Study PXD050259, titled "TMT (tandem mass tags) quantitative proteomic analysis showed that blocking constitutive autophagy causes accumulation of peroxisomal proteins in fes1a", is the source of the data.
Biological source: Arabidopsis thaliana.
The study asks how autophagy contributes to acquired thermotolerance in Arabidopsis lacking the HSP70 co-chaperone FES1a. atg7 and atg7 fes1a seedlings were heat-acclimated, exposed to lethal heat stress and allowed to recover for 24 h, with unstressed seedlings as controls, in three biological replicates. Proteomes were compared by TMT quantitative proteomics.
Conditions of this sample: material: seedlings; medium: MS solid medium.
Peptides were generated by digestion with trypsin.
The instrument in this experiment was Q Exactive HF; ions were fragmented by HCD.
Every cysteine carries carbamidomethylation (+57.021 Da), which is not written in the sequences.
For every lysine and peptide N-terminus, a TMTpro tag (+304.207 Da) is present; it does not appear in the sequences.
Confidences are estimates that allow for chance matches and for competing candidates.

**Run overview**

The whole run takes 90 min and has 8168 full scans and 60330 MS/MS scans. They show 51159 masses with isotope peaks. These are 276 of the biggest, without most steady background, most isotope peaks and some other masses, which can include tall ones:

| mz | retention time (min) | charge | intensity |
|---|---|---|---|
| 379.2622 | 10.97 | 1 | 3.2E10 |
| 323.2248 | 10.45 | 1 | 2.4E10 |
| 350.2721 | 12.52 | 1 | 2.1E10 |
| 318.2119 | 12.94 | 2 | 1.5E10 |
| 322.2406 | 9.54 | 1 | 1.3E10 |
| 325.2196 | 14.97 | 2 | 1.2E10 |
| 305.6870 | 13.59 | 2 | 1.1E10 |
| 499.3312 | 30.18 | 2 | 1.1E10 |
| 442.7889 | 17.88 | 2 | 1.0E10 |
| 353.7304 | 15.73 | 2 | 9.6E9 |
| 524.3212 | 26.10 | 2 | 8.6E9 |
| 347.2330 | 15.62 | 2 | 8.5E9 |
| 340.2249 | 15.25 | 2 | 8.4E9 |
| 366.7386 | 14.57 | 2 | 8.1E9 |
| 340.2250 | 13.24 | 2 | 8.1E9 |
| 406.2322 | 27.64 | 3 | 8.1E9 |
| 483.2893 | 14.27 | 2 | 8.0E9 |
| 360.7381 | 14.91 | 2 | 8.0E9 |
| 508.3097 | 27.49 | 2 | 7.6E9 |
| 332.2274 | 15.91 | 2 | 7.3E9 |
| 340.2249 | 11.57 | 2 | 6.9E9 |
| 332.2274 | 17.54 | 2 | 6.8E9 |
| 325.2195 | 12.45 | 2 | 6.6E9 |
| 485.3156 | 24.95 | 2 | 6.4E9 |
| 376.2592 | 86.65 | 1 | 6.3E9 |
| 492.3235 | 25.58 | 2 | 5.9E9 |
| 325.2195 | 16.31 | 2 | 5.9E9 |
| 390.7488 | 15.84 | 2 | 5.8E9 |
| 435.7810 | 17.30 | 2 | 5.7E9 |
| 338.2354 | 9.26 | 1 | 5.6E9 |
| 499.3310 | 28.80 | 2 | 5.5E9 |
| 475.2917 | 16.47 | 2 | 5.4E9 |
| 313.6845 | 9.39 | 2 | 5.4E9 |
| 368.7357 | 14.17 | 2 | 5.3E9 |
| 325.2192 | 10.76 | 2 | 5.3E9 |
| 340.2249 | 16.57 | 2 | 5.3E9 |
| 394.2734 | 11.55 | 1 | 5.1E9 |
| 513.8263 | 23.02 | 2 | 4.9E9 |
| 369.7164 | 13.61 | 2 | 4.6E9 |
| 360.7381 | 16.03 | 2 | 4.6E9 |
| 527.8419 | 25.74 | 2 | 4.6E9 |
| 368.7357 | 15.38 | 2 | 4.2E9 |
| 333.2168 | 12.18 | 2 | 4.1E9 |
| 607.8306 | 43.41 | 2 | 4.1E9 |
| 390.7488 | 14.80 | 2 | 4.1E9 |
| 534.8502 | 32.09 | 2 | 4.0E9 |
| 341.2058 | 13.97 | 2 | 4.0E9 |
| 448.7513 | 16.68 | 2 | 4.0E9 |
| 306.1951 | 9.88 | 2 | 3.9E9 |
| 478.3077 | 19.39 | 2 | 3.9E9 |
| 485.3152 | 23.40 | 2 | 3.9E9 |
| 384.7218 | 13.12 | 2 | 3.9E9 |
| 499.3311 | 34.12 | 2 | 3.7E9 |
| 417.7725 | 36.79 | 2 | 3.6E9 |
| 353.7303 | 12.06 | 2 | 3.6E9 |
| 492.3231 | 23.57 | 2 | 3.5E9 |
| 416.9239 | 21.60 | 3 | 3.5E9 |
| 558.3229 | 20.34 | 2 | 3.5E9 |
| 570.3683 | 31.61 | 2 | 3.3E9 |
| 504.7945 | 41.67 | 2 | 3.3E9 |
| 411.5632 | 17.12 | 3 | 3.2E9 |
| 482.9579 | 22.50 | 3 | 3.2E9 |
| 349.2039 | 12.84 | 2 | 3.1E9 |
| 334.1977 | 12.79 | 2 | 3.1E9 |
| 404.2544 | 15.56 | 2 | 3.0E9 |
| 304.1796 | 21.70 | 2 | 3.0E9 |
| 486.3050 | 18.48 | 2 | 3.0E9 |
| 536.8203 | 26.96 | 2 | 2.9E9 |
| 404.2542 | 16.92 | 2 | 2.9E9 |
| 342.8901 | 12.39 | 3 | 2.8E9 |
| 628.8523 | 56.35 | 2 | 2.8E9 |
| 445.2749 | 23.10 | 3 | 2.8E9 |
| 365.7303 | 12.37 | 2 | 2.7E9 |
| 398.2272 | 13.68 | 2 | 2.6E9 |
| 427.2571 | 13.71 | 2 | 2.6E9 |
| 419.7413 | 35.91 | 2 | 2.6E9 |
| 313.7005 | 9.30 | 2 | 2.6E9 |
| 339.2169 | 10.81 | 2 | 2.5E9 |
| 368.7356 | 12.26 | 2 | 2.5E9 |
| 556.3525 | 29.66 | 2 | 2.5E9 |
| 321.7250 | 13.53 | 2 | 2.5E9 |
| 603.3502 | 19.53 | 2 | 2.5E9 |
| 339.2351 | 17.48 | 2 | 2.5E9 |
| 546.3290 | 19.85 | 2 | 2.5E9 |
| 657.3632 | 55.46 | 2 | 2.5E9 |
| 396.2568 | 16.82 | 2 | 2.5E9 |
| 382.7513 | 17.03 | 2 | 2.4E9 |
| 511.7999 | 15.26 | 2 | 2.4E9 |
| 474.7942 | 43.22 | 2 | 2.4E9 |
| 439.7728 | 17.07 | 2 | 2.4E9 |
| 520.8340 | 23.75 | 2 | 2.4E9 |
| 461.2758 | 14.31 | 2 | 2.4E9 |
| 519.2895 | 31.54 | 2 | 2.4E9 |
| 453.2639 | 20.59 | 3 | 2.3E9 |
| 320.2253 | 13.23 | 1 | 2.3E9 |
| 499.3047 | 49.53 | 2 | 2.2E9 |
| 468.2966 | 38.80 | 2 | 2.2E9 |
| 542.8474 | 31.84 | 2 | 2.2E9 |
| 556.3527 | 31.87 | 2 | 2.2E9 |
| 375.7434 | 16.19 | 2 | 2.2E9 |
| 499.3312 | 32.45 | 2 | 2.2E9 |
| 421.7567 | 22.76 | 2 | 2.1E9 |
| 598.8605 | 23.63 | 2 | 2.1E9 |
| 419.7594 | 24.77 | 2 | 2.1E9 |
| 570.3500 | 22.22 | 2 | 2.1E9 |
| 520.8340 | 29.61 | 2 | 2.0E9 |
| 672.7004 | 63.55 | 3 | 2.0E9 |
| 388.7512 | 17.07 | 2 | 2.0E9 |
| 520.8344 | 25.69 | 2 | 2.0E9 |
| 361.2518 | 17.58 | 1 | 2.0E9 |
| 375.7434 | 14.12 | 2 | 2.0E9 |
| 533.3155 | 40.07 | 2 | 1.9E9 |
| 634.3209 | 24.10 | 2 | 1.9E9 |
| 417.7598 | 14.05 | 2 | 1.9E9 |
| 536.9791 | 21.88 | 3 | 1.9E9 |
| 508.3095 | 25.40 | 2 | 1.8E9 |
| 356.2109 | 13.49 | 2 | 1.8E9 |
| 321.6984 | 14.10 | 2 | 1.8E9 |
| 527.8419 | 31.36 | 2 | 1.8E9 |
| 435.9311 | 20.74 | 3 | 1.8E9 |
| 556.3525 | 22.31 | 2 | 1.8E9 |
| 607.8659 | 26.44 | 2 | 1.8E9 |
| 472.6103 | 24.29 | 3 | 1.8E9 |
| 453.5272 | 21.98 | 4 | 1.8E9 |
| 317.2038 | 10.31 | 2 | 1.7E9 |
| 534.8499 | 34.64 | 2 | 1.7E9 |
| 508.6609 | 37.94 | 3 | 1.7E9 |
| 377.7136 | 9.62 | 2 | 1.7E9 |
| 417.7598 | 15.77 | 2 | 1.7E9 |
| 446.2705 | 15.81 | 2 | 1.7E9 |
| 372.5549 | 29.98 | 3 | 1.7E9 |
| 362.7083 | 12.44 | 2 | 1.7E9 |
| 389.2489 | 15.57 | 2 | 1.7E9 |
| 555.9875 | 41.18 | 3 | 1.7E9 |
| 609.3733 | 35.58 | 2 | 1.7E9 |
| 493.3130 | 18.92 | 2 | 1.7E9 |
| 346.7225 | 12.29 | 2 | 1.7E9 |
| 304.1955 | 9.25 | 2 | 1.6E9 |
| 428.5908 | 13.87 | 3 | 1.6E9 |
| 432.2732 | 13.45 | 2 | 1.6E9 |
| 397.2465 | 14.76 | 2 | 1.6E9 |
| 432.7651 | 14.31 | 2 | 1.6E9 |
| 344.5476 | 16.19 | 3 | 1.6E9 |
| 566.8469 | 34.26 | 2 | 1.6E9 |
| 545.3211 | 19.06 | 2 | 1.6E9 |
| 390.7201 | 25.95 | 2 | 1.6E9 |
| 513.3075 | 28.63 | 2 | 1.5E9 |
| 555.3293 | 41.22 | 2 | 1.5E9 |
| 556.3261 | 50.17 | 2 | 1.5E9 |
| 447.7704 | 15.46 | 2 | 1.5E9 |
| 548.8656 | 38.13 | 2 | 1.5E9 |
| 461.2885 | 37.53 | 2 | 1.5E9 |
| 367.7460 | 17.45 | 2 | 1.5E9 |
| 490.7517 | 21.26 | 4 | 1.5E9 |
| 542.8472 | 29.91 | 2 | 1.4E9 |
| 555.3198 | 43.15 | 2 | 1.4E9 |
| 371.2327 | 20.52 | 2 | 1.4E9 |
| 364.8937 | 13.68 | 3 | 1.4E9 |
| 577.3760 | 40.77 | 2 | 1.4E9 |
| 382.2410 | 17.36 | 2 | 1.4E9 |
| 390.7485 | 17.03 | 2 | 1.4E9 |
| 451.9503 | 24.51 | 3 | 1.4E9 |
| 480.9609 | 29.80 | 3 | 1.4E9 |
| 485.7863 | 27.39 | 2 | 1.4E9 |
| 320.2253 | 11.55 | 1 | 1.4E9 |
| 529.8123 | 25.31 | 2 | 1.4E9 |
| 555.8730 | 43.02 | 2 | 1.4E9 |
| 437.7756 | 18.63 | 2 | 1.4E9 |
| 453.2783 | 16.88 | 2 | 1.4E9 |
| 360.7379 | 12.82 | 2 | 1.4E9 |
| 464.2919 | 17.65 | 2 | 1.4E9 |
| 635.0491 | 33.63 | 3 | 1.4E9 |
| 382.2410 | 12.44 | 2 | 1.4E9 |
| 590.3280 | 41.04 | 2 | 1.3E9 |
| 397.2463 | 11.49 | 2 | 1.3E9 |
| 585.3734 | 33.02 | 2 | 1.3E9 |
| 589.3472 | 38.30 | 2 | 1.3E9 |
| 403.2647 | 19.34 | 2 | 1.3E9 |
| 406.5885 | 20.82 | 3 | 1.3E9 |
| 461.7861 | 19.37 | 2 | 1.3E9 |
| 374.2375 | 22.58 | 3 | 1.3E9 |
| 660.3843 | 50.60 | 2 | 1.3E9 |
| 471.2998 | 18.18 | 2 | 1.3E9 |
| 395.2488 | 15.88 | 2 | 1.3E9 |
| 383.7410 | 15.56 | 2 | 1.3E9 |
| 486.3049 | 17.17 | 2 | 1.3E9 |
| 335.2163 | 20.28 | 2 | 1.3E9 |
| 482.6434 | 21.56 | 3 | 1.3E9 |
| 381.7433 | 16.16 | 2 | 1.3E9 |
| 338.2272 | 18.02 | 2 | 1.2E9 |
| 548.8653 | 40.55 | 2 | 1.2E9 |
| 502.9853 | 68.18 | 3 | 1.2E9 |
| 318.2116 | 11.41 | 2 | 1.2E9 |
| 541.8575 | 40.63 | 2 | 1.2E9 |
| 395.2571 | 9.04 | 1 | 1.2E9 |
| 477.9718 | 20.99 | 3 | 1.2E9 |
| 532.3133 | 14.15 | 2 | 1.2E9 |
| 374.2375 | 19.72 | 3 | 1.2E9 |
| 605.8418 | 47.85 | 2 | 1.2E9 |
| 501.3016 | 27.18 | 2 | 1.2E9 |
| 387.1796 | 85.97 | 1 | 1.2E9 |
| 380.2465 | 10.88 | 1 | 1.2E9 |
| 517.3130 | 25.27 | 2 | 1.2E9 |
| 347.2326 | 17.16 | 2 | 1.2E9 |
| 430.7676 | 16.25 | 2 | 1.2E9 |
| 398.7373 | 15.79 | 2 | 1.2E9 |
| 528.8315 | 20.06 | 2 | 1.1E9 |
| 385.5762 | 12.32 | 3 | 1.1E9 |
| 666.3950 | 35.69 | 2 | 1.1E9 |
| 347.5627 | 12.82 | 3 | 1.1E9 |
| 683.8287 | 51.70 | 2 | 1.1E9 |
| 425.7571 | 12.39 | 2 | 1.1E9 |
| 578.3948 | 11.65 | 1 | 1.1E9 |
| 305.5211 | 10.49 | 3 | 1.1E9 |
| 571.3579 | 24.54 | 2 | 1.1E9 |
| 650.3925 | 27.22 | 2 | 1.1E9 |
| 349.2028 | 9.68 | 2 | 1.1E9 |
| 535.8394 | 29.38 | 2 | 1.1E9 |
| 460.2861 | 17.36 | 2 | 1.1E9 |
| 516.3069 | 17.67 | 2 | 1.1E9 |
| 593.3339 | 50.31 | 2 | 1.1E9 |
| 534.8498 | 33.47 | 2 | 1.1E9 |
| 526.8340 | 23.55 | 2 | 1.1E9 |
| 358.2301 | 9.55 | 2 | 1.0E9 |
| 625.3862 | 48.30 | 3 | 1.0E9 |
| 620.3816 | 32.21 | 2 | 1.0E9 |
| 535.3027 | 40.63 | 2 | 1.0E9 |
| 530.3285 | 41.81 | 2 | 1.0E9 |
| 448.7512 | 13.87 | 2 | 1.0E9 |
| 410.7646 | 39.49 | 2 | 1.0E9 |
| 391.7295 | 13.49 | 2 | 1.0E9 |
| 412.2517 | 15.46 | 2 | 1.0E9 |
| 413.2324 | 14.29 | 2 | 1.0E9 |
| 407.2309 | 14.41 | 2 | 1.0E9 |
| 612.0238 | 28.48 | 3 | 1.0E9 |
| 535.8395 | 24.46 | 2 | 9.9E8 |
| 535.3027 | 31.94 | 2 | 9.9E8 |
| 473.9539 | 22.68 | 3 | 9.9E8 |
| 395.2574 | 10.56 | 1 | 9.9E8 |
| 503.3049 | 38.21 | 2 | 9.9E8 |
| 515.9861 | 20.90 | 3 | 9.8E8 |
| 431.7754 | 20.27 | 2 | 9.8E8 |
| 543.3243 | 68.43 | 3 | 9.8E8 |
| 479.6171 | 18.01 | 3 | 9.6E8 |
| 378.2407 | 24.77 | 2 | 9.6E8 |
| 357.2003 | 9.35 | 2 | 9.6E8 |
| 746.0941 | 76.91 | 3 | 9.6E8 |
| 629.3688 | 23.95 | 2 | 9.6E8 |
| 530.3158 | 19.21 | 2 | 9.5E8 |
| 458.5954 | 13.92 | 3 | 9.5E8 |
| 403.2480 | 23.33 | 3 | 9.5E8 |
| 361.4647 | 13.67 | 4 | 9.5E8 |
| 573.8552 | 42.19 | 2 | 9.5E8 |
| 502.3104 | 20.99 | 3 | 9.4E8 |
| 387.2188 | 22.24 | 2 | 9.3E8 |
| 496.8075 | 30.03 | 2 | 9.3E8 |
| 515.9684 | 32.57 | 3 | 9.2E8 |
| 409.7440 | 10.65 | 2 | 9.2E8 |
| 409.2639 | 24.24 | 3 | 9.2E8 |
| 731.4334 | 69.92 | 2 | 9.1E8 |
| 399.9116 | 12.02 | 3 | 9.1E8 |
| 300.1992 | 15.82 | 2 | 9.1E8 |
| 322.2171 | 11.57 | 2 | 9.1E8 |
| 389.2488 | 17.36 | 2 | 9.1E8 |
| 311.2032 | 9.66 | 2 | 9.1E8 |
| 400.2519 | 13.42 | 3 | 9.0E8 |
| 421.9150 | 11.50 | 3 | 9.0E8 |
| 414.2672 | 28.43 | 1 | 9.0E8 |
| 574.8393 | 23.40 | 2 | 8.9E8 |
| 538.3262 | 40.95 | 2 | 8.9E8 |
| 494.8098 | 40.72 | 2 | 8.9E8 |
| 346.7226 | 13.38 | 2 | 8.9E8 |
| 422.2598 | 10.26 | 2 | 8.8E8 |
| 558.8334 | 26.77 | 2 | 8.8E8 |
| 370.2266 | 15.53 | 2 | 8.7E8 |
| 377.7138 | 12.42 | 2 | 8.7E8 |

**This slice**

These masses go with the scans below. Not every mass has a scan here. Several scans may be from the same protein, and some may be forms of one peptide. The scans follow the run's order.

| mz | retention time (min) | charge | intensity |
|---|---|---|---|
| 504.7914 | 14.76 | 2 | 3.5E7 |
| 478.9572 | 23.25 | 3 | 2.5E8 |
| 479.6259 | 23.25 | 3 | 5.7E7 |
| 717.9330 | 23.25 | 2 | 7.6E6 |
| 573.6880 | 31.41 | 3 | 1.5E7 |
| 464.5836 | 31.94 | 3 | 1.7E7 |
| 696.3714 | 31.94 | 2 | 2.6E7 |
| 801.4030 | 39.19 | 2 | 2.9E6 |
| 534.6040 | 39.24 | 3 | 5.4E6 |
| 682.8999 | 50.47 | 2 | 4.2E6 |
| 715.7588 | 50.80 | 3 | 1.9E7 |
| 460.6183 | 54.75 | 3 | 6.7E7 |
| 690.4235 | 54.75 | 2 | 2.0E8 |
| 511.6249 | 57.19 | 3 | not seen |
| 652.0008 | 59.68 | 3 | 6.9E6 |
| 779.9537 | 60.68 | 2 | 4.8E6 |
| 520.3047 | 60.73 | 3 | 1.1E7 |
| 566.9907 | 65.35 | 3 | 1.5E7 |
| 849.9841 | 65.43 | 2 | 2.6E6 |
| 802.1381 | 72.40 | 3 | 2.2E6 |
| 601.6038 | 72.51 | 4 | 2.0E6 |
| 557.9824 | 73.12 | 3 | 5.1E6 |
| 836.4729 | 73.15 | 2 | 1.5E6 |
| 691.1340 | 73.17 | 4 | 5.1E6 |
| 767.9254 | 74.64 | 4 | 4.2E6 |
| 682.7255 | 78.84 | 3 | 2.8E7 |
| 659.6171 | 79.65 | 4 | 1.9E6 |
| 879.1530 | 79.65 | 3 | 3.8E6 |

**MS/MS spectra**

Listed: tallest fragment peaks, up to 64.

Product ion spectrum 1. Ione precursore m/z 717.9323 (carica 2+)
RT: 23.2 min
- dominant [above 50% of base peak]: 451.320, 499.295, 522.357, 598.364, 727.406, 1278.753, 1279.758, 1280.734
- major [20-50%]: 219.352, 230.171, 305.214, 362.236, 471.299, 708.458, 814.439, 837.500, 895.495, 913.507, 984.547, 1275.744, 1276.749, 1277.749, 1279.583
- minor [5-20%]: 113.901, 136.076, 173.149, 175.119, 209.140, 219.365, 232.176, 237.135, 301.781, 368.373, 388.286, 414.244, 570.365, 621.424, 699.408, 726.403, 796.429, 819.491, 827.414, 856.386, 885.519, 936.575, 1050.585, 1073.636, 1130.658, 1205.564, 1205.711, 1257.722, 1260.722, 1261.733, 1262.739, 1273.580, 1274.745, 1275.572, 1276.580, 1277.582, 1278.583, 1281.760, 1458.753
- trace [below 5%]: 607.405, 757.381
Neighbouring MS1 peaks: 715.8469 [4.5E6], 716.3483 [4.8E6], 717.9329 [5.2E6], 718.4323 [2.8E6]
Interpretation: GHVESVAK (high)
From: ATPase 1, plasma membrane-type (AHA1, P20649)
Annotated peaks: internal HV-CO (209.140), internal HV (237.135), whole tag (305.214), b1 (362.236), y1 (451.320), a2 (471.299), b2 (499.295), y2 (522.357), a3 (570.365), b3 (598.364), y3 (621.424), a4 (699.408), y4 (708.458), b4 (727.406), b5-H2O (796.429), b5 (814.439), y5-H2O (819.491), y5 (837.500), b6-H2O (895.495), b6 (913.507), y6 (936.575), b7 (984.547), y7 (1073.636)

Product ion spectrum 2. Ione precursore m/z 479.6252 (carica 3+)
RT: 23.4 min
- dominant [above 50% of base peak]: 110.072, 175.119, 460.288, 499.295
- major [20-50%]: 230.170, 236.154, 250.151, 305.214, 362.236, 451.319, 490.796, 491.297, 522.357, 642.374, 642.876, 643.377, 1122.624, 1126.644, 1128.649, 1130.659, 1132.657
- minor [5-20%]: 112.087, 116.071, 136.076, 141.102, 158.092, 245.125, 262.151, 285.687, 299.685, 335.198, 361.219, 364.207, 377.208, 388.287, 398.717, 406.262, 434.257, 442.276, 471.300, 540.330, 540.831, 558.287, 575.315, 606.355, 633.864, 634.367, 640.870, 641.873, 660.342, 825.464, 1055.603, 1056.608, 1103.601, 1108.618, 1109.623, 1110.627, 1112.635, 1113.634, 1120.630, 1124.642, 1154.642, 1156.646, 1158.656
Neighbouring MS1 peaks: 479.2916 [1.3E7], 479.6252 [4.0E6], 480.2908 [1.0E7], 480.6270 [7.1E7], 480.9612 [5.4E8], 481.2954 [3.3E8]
Interpretation: GHVESVAK with an M+2 precursor (high)
From: ATPase 1, plasma membrane-type (AHA1, P20649)
Annotated peaks: H immonium (110.072), b2++ (250.151), b3++ (299.685), whole tag (305.214), b1 (362.236), b4++ (364.207), b5-H2O++ (398.717), y1 (451.319), a2 (471.300), b2 (499.295), y2 (522.357), y7-NH3 (1056.608)

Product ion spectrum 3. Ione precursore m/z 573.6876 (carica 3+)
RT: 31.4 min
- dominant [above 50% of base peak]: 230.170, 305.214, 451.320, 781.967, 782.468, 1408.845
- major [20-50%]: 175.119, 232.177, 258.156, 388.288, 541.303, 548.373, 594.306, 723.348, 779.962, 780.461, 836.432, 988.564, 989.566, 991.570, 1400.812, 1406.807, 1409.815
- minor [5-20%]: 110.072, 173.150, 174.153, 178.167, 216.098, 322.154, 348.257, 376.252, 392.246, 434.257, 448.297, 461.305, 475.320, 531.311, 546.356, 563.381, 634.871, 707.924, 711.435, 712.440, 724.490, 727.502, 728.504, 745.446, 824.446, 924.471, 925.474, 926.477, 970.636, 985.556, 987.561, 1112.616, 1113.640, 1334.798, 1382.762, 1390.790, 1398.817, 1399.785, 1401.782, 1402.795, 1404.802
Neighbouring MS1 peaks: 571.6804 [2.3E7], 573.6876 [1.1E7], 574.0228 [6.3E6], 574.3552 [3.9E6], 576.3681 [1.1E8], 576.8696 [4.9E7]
Interpretation: SSDEIKK (fairly high)
From: Immune-associated nucleotide-binding protein 9 (IAN9, F4HT21)
Annotated peaks: whole tag (305.214), b1 (392.246), y1 (451.320), y4++ (563.381), b3 (594.306), b6++ (634.871), b4 (723.348), b5 (836.432)

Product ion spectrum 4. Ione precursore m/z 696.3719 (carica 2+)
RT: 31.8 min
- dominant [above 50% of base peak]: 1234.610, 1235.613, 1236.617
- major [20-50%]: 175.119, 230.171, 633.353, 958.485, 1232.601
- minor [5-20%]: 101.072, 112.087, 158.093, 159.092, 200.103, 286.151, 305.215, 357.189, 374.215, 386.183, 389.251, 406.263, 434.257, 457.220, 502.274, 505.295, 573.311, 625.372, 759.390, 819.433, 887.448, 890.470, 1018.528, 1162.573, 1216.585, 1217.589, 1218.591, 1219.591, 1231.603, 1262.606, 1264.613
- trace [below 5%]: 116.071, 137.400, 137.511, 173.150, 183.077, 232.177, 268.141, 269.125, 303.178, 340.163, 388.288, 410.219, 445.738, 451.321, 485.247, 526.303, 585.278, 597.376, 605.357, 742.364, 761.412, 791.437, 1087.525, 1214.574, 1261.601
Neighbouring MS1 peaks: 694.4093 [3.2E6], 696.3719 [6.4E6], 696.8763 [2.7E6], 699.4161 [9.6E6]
Interpretation: EAQWAQAQR (high)
From: ATPase 1, plasma membrane-type (AHA1, P20649) (or a close relative)
Annotated peaks: Q immonium (101.072), R-NH3 immonium (112.087), y1-NH3 (158.093), W immonium (159.092), y1 (175.119), y2-NH3 (286.151), y2 (303.178), whole tag (305.215), y3-NH3 (357.189), y3 (374.215), internal AQW (386.183), a1 (406.263), b1 (434.257), internal AQWA (457.220), y4-NH3 (485.247), y4 (502.274), b2 (505.295), y5 (573.311), a3 (605.357), b3 (633.353), y6-NH3 (742.364), y6 (759.390), a4 (791.437), b4 (819.433), y7 (887.448), b5 (890.470), y8 (958.485), b6 (1018.528)

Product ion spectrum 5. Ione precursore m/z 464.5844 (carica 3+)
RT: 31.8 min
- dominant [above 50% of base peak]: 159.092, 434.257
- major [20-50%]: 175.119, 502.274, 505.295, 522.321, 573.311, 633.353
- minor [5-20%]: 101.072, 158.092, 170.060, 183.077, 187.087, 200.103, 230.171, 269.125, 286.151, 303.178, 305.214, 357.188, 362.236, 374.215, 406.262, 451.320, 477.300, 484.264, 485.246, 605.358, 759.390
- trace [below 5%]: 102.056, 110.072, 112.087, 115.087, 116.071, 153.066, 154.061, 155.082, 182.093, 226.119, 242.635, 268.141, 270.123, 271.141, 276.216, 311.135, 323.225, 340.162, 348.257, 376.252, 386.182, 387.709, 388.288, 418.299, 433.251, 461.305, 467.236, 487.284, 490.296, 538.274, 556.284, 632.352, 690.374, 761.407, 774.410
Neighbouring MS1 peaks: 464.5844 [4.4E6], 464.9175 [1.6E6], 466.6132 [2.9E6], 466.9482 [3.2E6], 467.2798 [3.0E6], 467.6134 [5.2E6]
Same neutral mass as scan 4, at another charge and at about the same time. Recurring here: scan 4's b2, b3, y1, y2, y3, y4, y5 and y6.
Interpretation: EAQWAQAQR (high)
From: ATPase 1, plasma membrane-type (AHA1, P20649) (or a close relative)
Annotated peaks: Q immonium (101.072), E immonium (102.056), R-NH3 immonium (112.087), y1-NH3 (158.092), W immonium (159.092), y1 (175.119), internal AQ (200.103), internal AQA (271.141), y2-NH3 (286.151), y2 (303.178), whole tag (305.214), y3-NH3 (357.188), y3 (374.215), internal AQW (386.182), a1 (406.262), b1 (434.257), a2 (477.300), y4-H2O (484.264), y4-NH3 (485.246), b2-H2O (487.284), y4 (502.274), b2 (505.295), y5-NH3 (556.284), y5 (573.311), a3 (605.358), b3 (633.353), y6 (759.390)

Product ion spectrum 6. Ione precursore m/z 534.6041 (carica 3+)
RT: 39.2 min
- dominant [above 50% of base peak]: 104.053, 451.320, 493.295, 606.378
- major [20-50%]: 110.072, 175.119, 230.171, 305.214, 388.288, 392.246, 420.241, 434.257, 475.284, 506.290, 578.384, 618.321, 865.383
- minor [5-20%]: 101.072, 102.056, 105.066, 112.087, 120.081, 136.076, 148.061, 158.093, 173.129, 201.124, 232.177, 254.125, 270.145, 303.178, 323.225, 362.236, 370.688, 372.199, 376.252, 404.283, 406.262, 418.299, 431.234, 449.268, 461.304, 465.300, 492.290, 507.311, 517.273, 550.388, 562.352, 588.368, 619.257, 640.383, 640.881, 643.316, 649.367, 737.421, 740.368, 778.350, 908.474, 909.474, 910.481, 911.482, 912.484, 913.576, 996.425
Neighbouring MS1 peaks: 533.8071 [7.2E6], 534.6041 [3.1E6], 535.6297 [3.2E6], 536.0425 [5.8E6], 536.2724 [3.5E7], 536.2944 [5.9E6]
Interpretation: STIMSCTNRVE (high)
From: S1 motif domain-containing protein (AXX17_At1g13210, A0A178WFJ4)
Annotated peaks: E immonium (102.056), M immonium (104.053), R-NH3 immonium (112.087), y1 (148.061), whole tag (305.214), internal TNR (372.199), b1 (392.246), a2 (465.300), b2-H2O (475.284), b2 (493.295), y4 (517.273), a3 (578.384), b3-H2O (588.368), b3 (606.378), y5 (618.321), b4 (737.421), y6 (778.350), y7 (865.383), y8 (996.425)

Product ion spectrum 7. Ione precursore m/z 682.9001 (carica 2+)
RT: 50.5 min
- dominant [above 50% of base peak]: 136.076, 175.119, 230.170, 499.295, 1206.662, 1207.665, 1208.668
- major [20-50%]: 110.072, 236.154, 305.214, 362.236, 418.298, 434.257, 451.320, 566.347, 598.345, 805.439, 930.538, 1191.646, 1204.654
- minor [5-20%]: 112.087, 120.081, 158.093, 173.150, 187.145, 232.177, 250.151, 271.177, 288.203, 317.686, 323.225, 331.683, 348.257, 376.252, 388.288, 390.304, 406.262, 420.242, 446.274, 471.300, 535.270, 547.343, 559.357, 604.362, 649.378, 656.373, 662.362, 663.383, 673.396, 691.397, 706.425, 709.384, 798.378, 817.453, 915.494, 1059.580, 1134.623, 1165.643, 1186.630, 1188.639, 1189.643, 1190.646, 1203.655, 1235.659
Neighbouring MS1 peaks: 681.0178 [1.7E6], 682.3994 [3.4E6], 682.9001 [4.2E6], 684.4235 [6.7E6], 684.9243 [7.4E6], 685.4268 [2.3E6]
Interpretation: ELGSNLGTIR with an M+1 precursor (high)
From: Potassium transporter 13 (POT13, Q8LPL8)
Annotated peaks: R-NH3 immonium (112.087), y1-NH3 (158.093), y1 (175.119), y2-NH3 (271.177), y2 (288.203), whole tag (305.214), a1 (406.262), b1 (434.257), y4 (446.274), b2 (547.343), y5 (559.357), b3 (604.362), y6-NH3 (656.373), y6 (673.396), b4 (691.397), b5 (805.439), y8 (817.453), y9 (930.538)

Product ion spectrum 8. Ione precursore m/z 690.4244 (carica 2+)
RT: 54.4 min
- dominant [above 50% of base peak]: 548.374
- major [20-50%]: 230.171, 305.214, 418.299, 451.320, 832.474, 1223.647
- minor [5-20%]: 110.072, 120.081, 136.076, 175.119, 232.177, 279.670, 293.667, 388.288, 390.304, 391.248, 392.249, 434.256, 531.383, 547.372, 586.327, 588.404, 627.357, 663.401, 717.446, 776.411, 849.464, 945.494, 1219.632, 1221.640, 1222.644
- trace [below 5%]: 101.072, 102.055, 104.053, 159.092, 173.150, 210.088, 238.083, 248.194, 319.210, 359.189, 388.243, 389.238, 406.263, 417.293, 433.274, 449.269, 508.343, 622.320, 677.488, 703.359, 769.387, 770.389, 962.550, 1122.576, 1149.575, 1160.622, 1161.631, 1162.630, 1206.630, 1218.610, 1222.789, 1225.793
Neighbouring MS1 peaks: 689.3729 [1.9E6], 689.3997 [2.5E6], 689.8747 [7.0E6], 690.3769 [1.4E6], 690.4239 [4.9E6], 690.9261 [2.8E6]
Interpretation: LLGEDPK (high)
From: S1 motif domain-containing protein (AXX17_At1g13210, A0A178WFJ4)
Annotated peaks: E immonium (102.055), whole tag (305.214), a1 (390.304), b1 (418.299), y1 (451.320), b2 (531.383), y2 (548.374), b3 (588.404), y3 (663.401), b4 (717.446), b5 (832.474), y5 (849.464), y6 (962.550)

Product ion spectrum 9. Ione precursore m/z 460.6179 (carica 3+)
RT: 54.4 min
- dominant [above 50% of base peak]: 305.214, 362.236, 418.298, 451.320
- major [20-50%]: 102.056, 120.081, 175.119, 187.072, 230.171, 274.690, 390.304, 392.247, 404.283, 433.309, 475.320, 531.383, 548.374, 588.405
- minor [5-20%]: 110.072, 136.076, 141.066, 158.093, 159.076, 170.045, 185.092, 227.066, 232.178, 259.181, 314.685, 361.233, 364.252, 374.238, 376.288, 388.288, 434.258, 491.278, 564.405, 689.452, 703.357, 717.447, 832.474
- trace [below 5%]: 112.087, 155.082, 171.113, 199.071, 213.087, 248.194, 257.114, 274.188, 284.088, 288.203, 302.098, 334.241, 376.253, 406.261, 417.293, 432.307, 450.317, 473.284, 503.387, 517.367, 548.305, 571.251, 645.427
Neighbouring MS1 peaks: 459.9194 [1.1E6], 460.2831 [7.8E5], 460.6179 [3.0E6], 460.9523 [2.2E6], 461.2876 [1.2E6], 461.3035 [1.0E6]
The same neutral mass as scan 8, at another charge and at about the same time. Shared peaks include scan 8's b1, b2, b3, b4, b5, y1 and y2.
Interpretation: LLGEDPK (fairly high)
From: S1 motif domain-containing protein (AXX17_At1g13210, A0A178WFJ4)
Annotated peaks: E immonium (102.056), y2++ (274.690), internal GED-H2O (284.088), internal GED (302.098), whole tag (305.214), a1 (390.304), b1 (418.298), y1-H2O (433.309), y1 (451.320), a2 (503.387), b2 (531.383), y2 (548.374), b3 (588.405), a4 (689.452), b4 (717.447), b5 (832.474)

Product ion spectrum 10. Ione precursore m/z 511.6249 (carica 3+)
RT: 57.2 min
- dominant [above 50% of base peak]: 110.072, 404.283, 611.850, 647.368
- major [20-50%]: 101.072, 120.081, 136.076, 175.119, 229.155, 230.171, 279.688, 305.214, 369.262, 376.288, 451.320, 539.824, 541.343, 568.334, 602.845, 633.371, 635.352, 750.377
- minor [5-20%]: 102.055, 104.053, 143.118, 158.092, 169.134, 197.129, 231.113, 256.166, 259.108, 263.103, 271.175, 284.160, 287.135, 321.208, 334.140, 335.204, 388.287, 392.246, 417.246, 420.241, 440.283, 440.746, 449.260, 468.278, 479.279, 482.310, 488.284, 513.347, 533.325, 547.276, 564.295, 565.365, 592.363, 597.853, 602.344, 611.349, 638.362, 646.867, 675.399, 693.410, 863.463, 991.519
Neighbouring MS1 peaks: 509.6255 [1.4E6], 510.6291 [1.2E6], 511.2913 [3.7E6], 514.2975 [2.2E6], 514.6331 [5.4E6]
Interpretation: VHQLDFALER with an M+1 precursor (high)
From: S1 motif domain-containing protein (AXX17_At1g13210, A0A178WFJ4)
Annotated peaks: Q immonium (101.072), E immonium (102.055), H immonium (110.072), F immonium (120.081), y1-NH3 (158.092), y1 (175.119), b2++ (271.175), y2-NH3 (287.135), whole tag (305.214), internal DFA (334.140), b3++ (335.204), a1 (376.288), b1 (404.283), y3 (417.246), b5-NH3++ (440.746), b5++ (449.260), y4 (488.284), a2 (513.347), b2 (541.343), y5 (635.352), y6 (750.377), y7 (863.463), y8 (991.519)

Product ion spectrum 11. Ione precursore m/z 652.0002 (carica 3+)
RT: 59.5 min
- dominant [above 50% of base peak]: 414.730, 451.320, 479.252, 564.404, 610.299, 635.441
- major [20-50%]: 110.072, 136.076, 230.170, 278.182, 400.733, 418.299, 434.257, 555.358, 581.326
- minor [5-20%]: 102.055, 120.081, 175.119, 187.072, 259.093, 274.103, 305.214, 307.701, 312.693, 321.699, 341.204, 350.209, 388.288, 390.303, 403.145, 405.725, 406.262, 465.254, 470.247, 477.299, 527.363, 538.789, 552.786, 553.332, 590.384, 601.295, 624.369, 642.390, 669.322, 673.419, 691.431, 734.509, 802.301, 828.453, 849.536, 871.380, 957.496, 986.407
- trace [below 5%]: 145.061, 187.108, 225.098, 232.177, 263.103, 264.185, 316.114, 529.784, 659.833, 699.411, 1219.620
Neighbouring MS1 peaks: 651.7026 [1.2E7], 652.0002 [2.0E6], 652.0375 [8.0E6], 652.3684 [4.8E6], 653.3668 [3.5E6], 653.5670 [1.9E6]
Interpretation: TALTYIDSDGNWHR with an M+1 precursor (fairly high)
From: ATPase 1, plasma membrane-type (AHA1, P20649)
Annotated peaks: H immonium (110.072), Y immonium (136.076), y1 (175.119), whole tag (305.214), b1 (406.262), b2 (477.299), b3 (590.384), y5 (669.322), b4-H2O (673.419), b4 (691.431), y7 (871.380), y8 (986.407)

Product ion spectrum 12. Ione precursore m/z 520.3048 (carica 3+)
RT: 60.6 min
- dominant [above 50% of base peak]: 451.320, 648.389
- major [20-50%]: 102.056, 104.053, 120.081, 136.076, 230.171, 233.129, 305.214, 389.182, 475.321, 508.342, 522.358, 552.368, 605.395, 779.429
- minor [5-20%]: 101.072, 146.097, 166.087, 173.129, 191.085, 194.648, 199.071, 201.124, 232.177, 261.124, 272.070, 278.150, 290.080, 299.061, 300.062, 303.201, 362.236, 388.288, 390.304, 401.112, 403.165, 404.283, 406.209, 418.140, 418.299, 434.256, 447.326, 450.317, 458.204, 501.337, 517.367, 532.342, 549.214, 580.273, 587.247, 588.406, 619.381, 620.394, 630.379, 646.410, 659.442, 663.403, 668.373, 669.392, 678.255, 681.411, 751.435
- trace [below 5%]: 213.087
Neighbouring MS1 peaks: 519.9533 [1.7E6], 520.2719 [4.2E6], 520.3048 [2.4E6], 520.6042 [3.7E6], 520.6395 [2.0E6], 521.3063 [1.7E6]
Interpretation: ITEMVETK (high)
From: Immune-associated nucleotide-binding protein 9 (IAN9, F4HT21)
Annotated peaks: E immonium (102.056), M immonium (104.053), whole tag (305.214), a1 (390.304), b1 (418.299), y1 (451.320), b2-H2O (501.337), y2 (552.368), a3 (620.394), b3-H2O (630.379), b3 (648.389), y3-H2O (663.403), y3 (681.411), a4 (751.435), b4 (779.429)

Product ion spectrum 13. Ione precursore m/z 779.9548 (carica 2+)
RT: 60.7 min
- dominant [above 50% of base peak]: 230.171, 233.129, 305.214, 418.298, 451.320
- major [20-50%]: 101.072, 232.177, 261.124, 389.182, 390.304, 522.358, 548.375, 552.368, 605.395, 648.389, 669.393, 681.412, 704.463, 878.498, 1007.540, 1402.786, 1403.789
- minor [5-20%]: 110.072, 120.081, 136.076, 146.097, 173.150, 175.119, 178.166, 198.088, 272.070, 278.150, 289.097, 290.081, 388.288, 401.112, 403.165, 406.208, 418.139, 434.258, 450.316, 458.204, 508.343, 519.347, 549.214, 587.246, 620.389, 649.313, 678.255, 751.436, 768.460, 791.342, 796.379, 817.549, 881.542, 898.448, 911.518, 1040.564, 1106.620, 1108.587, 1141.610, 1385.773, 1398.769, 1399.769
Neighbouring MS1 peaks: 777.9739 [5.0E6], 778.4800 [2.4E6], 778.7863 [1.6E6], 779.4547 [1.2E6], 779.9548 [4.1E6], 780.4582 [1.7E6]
Same neutral mass as scan 12, at another charge and at about the same time. Recurring here: that scan's b1, b3, y1, y2 and y3.
Interpretation: ITEMVETK (high)
From: Immune-associated nucleotide-binding protein 9 (IAN9, F4HT21)
Annotated peaks: whole tag (305.214), a1 (390.304), b1 (418.298), y1 (451.320), b2 (519.347), y2 (552.368), a3 (620.389), b3 (648.389), y3 (681.412), b5 (878.498), y5 (911.518), b6 (1007.540), y6 (1040.564), b7 (1108.587), y7 (1141.610)

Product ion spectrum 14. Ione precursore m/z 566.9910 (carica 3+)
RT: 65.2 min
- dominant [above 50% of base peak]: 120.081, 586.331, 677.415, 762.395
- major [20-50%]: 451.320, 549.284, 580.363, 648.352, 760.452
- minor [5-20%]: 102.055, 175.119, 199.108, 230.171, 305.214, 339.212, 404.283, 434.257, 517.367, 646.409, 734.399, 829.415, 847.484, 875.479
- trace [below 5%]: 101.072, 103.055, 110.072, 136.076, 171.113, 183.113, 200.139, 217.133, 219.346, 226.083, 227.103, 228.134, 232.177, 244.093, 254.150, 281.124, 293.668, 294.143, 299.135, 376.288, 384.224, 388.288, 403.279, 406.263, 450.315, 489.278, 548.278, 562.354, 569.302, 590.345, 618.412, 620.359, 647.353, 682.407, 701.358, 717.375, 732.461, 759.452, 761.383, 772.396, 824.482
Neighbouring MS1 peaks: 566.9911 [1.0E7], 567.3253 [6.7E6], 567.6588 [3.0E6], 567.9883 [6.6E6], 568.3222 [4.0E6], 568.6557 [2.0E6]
Interpretation: EDVNIFPEK (high)
From: ATPase 1, plasma membrane-type (AHA1, P20649)
Annotated peaks: E immonium (102.055), F immonium (120.081), internal PE-CO (199.108), internal NI-CO (200.139), internal PE (227.103), internal NI (228.134), whole tag (305.214), y3++ (339.212), a1 (406.263), b1 (434.257), y1 (451.320), b2 (549.284), y2-H2O (562.354), y2 (580.363), a3 (620.359), b3 (648.352), y3 (677.415), a4 (734.399), b4 (762.395), y4 (824.482), a5 (847.484), b5 (875.479)
Another precursor seems to contribute: VLENLGADPSNIR (3+), giving y1 (175.119), y4 (489.278), b2 (517.367), y5 (586.331), b3 (646.409), y6 (701.358), b4 (760.452), y7 (772.396), y8 (829.415)

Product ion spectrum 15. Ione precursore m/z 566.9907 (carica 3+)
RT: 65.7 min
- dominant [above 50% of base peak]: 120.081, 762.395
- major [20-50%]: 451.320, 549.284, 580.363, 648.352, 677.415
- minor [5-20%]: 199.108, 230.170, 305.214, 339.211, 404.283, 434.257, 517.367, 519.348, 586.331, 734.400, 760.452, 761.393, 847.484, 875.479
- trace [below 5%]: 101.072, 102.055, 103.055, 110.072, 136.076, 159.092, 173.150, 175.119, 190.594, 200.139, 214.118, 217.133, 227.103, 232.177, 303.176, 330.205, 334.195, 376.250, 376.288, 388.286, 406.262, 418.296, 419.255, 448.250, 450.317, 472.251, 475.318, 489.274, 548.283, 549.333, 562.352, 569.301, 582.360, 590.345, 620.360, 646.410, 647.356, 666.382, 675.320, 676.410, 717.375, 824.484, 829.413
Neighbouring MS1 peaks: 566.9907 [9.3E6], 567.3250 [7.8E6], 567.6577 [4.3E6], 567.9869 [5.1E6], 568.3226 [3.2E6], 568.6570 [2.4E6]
The same precursor as scan 14. The peaks in common include scan 14's b3, b4, b5, y1, y2, y3, y3++ and y4.
Interpretation: EDVNIFPEK (high)
From: ATPase 1, plasma membrane-type (AHA1, P20649)
Annotated peaks: E immonium (102.055), F immonium (120.081), internal PE-CO (199.108), internal VN (214.118), internal PE (227.103), whole tag (305.214), y3-H2O++ (330.205), y3++ (339.211), a1 (406.262), b1 (434.257), y1 (451.320), b2 (549.284), y2-H2O (562.352), y2 (580.363), a3 (620.360), b3 (648.352), y3 (677.415), a4 (734.400), b4 (762.395), y4 (824.484), a5 (847.484), b5 (875.479)
Another precursor seems to contribute: VLENLGADPSNIR (3+), giving y1 (175.119), b2 (517.367), y5 (586.331), b3 (646.410), b4 (760.452), y8 (829.413)

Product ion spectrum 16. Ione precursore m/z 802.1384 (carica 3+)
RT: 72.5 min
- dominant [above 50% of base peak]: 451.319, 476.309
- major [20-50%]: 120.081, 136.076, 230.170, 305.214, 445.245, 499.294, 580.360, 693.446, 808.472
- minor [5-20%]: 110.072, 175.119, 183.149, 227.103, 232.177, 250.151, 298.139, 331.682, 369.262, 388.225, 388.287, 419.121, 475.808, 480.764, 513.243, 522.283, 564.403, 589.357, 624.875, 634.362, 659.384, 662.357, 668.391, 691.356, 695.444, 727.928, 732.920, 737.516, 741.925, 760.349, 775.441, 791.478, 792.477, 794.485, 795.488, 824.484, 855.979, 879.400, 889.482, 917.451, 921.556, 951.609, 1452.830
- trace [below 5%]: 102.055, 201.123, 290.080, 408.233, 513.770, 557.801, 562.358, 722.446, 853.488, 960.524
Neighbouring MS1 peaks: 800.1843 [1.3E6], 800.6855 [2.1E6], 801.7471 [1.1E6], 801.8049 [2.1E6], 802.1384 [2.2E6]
Interpretation: KVDPEASFIDIEK with an M+1 precursor (high)
From: S1 motif domain-containing protein (AXX17_At1g13210, A0A178WFJ4)
Annotated peaks: E immonium (102.055), F immonium (120.081), internal PE (227.103), internal PEA (298.139), whole tag (305.214), b1++ (369.262), y1 (451.319), b3++ (476.309), y2 (580.360), b5++ (589.357), b6++ (624.875), b7-H2O++ (659.384), b7++ (668.391), y3 (693.446), b8-H2O++ (732.920), b1 (737.516), b8++ (741.925), y4 (808.472), b10++ (855.979), y5 (921.556), b3 (951.609)

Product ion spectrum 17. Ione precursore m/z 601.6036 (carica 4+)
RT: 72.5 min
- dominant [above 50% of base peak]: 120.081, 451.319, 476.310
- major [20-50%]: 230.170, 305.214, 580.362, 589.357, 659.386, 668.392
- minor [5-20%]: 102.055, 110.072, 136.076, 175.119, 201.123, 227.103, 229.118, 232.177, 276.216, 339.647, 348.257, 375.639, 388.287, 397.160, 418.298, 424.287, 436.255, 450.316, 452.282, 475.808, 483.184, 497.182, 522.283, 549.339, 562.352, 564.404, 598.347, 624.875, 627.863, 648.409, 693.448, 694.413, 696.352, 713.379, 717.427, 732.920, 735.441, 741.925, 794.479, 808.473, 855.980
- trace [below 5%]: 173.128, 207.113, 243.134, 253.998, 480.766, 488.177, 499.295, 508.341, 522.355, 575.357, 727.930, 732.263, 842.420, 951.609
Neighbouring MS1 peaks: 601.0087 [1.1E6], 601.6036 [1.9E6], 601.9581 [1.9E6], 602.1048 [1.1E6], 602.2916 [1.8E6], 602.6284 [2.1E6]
Interpretation: KVDPEASFIDIEK (high)
From: S1 motif domain-containing protein (AXX17_At1g13210, A0A178WFJ4)
Annotated peaks: E immonium (102.055), F immonium (120.081), internal ID-CO (201.123), internal PE (227.103), internal ID (229.118), internal IE (243.134), whole tag (305.214), y1 (451.319), b3++ (476.310), y2-H2O (562.352), y2 (580.362), b5++ (589.357), b6++ (624.875), b7-H2O++ (659.386), b7++ (668.392), y3 (693.448), b8-H2O++ (732.920), b8++ (741.925), y4 (808.473), b10++ (855.980), b3 (951.609)

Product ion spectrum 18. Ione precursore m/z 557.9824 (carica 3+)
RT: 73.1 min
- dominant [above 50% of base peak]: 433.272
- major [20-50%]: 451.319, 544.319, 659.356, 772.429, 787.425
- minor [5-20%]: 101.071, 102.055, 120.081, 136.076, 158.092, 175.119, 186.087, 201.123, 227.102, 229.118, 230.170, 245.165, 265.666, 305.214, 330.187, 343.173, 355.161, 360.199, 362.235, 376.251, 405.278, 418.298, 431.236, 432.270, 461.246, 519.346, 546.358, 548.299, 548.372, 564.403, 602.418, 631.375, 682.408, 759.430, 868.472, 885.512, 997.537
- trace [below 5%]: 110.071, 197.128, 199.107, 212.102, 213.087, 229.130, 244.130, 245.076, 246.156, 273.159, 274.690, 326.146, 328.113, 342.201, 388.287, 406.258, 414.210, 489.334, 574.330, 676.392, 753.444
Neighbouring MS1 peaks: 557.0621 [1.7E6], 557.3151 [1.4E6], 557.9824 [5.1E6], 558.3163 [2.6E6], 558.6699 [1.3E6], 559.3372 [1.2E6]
Interpretation: GAPEQILDLANAR (high)
From: ATPase 1, plasma membrane-type (AHA1, P20649)
Annotated peaks: Q immonium (101.071), E immonium (102.055), y1-NH3 (158.092), y1 (175.119), internal AN (186.087), internal PE-CO (199.107), internal LD-CO (201.123), internal PE (227.102), internal LD (229.118), y2-NH3 (229.130), y2 (246.156), whole tag (305.214), internal ILD (342.201), y3-NH3 (343.173), internal PEQ (355.161), y3 (360.199), b1 (362.235), a2 (405.278), y4-NH3 (414.210), y4 (431.236), b2 (433.272), y5 (544.319), a5 (759.430), y7 (772.429), b5 (787.425), y8 (885.512)

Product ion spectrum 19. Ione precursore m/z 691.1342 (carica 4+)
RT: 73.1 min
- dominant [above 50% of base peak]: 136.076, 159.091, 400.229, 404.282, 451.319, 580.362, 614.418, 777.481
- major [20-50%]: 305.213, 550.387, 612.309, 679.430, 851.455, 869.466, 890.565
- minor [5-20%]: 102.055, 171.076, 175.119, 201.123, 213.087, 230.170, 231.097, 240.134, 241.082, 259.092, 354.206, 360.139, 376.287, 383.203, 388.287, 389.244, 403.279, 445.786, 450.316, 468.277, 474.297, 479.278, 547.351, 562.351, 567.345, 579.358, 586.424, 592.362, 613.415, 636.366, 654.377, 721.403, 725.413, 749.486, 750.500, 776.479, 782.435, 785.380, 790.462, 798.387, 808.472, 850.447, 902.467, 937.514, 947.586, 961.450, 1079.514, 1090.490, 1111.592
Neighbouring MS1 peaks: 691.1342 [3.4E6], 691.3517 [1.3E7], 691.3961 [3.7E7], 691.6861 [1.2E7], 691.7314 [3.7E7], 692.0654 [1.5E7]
Interpretation: SSLEENDWNKAESLVK (high)
From: S1 motif domain-containing protein (AXX17_At1g13210, A0A178WFJ4)
Annotated peaks: E immonium (102.055), W immonium (159.091), whole tag (305.213), y1 (451.319), b2 (479.278), y2 (550.387), b3 (592.362), b4 (721.403), y4 (750.500), b5 (850.447), b7 (1079.514)

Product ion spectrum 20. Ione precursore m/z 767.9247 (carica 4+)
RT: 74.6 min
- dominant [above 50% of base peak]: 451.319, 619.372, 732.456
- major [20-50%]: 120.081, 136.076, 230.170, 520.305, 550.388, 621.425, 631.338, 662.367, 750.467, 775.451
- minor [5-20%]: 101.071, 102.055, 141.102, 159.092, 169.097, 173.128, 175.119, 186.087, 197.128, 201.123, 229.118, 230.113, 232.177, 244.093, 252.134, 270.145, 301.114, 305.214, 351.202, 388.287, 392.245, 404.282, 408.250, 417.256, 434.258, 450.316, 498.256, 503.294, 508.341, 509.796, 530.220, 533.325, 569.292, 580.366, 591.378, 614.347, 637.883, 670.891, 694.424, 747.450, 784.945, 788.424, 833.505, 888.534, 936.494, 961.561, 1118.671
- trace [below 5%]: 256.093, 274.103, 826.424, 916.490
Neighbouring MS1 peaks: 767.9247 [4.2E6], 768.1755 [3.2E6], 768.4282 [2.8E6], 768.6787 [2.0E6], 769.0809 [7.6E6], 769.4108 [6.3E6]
Interpretation: EVELLQGYSNNEIDEFKK with an M+1 precursor (fairly high)
From: Immune-associated nucleotide-binding protein 9 (IAN9, F4HT21)
Annotated peaks: Q immonium (101.071), E immonium (102.055), F immonium (120.081), Y immonium (136.076), whole tag (305.214), b1 (434.258), y1 (451.319), b2 (533.325), y4++ (580.366), y5++ (637.883), b3 (662.367), y6++ (694.424), a4 (747.450), b4 (775.451), b5 (888.534)

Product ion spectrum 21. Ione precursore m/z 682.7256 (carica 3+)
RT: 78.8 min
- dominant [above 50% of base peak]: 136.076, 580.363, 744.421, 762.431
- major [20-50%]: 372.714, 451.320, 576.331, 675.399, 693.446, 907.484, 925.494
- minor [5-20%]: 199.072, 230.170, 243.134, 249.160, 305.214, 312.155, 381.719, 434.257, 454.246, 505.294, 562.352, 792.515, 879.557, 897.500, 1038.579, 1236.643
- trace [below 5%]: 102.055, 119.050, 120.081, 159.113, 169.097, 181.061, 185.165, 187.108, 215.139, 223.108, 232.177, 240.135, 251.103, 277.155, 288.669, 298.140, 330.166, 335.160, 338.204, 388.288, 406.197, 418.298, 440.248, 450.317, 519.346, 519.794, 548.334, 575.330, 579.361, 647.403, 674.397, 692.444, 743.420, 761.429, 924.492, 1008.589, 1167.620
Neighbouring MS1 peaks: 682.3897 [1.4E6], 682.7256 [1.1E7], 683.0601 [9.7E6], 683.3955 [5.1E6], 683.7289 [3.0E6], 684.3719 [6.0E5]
Interpretation: EAAVSYLESVIEK (high)
From: 26S proteasome non-ATPase regulatory subunit 13 homolog A (RPN9A, Q8RWF0)
Annotated peaks: E immonium (102.055), Y immonium (136.076), internal VS-CO (159.113), internal VS-H2O (169.097), internal VS (187.108), internal LE-CO (215.139), internal SY-CO (223.108), internal LE (243.134), internal YL-CO (249.160), internal SY (251.103), internal YL (277.155), whole tag (305.214), internal LES-H2O (312.155), internal LES (330.166), internal YLE (406.197), b1 (434.257), y1 (451.320), b2 (505.294), a3 (548.334), y2-H2O (562.352), b3 (576.331), y2 (580.363), a4 (647.403), b4 (675.399), y3 (693.446), b5-H2O (744.421), b5 (762.431), y4 (792.515), a6 (897.500), b6-H2O (907.484), b6 (925.494), y6 (1008.589), b7 (1038.579), b8 (1167.620), b9-H2O (1236.643)

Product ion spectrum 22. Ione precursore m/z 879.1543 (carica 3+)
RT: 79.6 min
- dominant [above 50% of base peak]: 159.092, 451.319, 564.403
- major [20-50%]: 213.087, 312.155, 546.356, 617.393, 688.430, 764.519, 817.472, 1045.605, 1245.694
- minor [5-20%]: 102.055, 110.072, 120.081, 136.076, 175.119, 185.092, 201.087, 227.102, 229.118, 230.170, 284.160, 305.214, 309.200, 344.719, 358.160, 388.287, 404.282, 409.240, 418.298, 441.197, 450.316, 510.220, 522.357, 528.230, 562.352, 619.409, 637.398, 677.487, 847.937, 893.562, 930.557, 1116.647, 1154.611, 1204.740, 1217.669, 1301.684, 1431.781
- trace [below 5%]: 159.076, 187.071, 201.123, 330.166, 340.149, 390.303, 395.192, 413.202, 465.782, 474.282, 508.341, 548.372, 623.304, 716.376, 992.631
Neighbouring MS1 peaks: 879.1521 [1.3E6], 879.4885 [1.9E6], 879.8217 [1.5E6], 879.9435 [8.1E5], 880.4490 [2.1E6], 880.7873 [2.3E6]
Interpretation: LQAAELDAEWPDVESLIK (high)
From: S1 motif domain-containing protein (AXX17_At1g13210, A0A178WFJ4)
Annotated peaks: E immonium (102.055), internal DA-CO (159.076), W immonium (159.092), internal PD-CO (185.092), internal DA (187.071), internal AE (201.087), internal SL (201.123), internal PD (213.087), internal LD (229.118), whole tag (305.214), internal PDV (312.155), internal ESL (330.166), internal ELD-H2O (340.149), internal ELD (358.160), a1 (390.303), b1 (418.298), internal PDVE (441.197), y1 (451.319), internal PDVES (528.230), b2 (546.356), y2 (564.403), b3 (617.393), y3 (677.487), b4 (688.430), y4 (764.519), b5 (817.472), y5 (893.562), b6 (930.557), y6 (992.631)

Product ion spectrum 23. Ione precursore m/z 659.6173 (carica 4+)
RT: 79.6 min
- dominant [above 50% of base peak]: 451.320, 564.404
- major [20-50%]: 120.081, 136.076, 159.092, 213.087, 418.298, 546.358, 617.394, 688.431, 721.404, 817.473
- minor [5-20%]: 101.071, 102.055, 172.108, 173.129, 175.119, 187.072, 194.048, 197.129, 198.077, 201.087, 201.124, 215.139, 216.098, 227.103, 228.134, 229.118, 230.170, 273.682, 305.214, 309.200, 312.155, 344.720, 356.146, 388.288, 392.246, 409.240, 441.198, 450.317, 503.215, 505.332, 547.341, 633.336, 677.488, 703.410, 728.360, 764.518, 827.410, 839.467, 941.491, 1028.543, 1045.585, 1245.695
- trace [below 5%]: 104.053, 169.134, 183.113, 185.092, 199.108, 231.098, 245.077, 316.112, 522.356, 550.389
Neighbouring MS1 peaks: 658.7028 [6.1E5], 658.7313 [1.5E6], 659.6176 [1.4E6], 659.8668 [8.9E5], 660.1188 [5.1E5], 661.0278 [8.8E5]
The same neutral mass as scan 22, at another charge and at about the same time. Recurring here: scan 22's b2, b3, b4, b5, y1, y2, y3 and y4.
Interpretation: LQAAELDAEWPDVESLIK (high)
From: S1 motif domain-containing protein (AXX17_At1g13210, A0A178WFJ4)
Annotated peaks: Q immonium (101.071), E immonium (102.055), W immonium (159.092), internal SL-CO (173.129), internal SL-H2O (183.113), internal PD-CO (185.092), internal DA (187.072), internal AE (201.087), internal SL (201.124), internal PD (213.087), internal LD (229.118), whole tag (305.214), internal PDV (312.155), internal DAE (316.112), b1 (418.298), internal PDVE (441.198), y1 (451.320), b2 (546.358), y2 (564.404), b3 (617.394), y3 (677.488), b4 (688.431), y4 (764.518), b5 (817.473), b7 (1045.585)

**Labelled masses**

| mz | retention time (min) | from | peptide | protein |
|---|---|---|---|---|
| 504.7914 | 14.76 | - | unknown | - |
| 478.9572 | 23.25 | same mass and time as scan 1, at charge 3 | GHVESVAK | AHA1 |
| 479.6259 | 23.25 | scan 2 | GHVESVAK with an M+2 precursor | AHA1 |
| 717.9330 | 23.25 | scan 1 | GHVESVAK | AHA1 |
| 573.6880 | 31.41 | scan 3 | SSDEIKK | IAN9 |
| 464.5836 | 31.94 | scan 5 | EAQWAQAQR | AHA1 (or a close relative) |
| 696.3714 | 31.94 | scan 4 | EAQWAQAQR | AHA1 (or a close relative) |
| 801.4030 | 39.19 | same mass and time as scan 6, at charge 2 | STIMSCTNRVE | S1 motif domain-containing protein (A0A178WFJ4) |
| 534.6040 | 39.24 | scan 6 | STIMSCTNRVE | S1 motif domain-containing protein (A0A178WFJ4) |
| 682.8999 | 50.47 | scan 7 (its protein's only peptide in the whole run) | ELGSNLGTIR with an M+1 precursor | POT13 (rests on one peptide) |
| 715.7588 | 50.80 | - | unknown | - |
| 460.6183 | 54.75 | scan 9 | LLGEDPK | S1 motif domain-containing protein (A0A178WFJ4) |
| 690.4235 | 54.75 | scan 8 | LLGEDPK | S1 motif domain-containing protein (A0A178WFJ4) |
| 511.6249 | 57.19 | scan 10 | VHQLDFALER with an M+1 precursor | S1 motif domain-containing protein (A0A178WFJ4) |
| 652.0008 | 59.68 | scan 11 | TALTYIDSDGNWHR with an M+1 precursor | AHA1 |
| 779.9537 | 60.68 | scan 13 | ITEMVETK | IAN9 |
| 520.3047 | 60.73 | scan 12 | ITEMVETK | IAN9 |
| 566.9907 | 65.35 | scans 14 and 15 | EDVNIFPEK | AHA1 |
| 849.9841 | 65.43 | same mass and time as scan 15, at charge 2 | EDVNIFPEK | AHA1 |
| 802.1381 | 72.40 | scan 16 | KVDPEASFIDIEK with an M+1 precursor | S1 motif domain-containing protein (A0A178WFJ4) |
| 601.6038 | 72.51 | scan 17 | KVDPEASFIDIEK | S1 motif domain-containing protein (A0A178WFJ4) |
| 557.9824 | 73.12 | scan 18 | GAPEQILDLANAR | AHA1 |
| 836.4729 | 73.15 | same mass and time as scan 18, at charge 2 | GAPEQILDLANAR | AHA1 |
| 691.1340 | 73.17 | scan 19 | SSLEENDWNKAESLVK | S1 motif domain-containing protein (A0A178WFJ4) |
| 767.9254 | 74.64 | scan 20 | EVELLQGYSNNEIDEFKK with an M+1 precursor | IAN9 |
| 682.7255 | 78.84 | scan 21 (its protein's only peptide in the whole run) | EAAVSYLESVIEK | RPN9A (rests on one peptide) |
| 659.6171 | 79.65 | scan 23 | LQAAELDAEWPDVESLIK | S1 motif domain-containing protein (A0A178WFJ4) |
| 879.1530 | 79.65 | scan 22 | LQAAELDAEWPDVESLIK | S1 motif domain-containing protein (A0A178WFJ4) |

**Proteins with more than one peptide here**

- Scans 1, 2, 4, 5, 11, 14, 15 and 18: 5 peptides of ATPase 1, plasma membrane-type (AHA1, P20649). These scans cover residues 407-420, 424-436, 872-880, 889-897 and 927-934 of its 949 residues. 1 of the peptides could also come from a close relative.
- Scans 3, 12, 13 and 20: 3 peptides of Immune-associated nucleotide-binding protein 9 (IAN9, F4HT21). These scans cover residues 241-258, 271-278 and 311-317 of its 342 residues.
- Scans 6, 8, 9, 10, 16, 17, 19, 22 and 23: 6 peptides of S1 motif domain-containing protein (AXX17_At1g13210, A0A178WFJ4). These scans cover residues 71-77, 87-99, 407-422, 635-644, 676-693 and 757-767 of its 767 residues.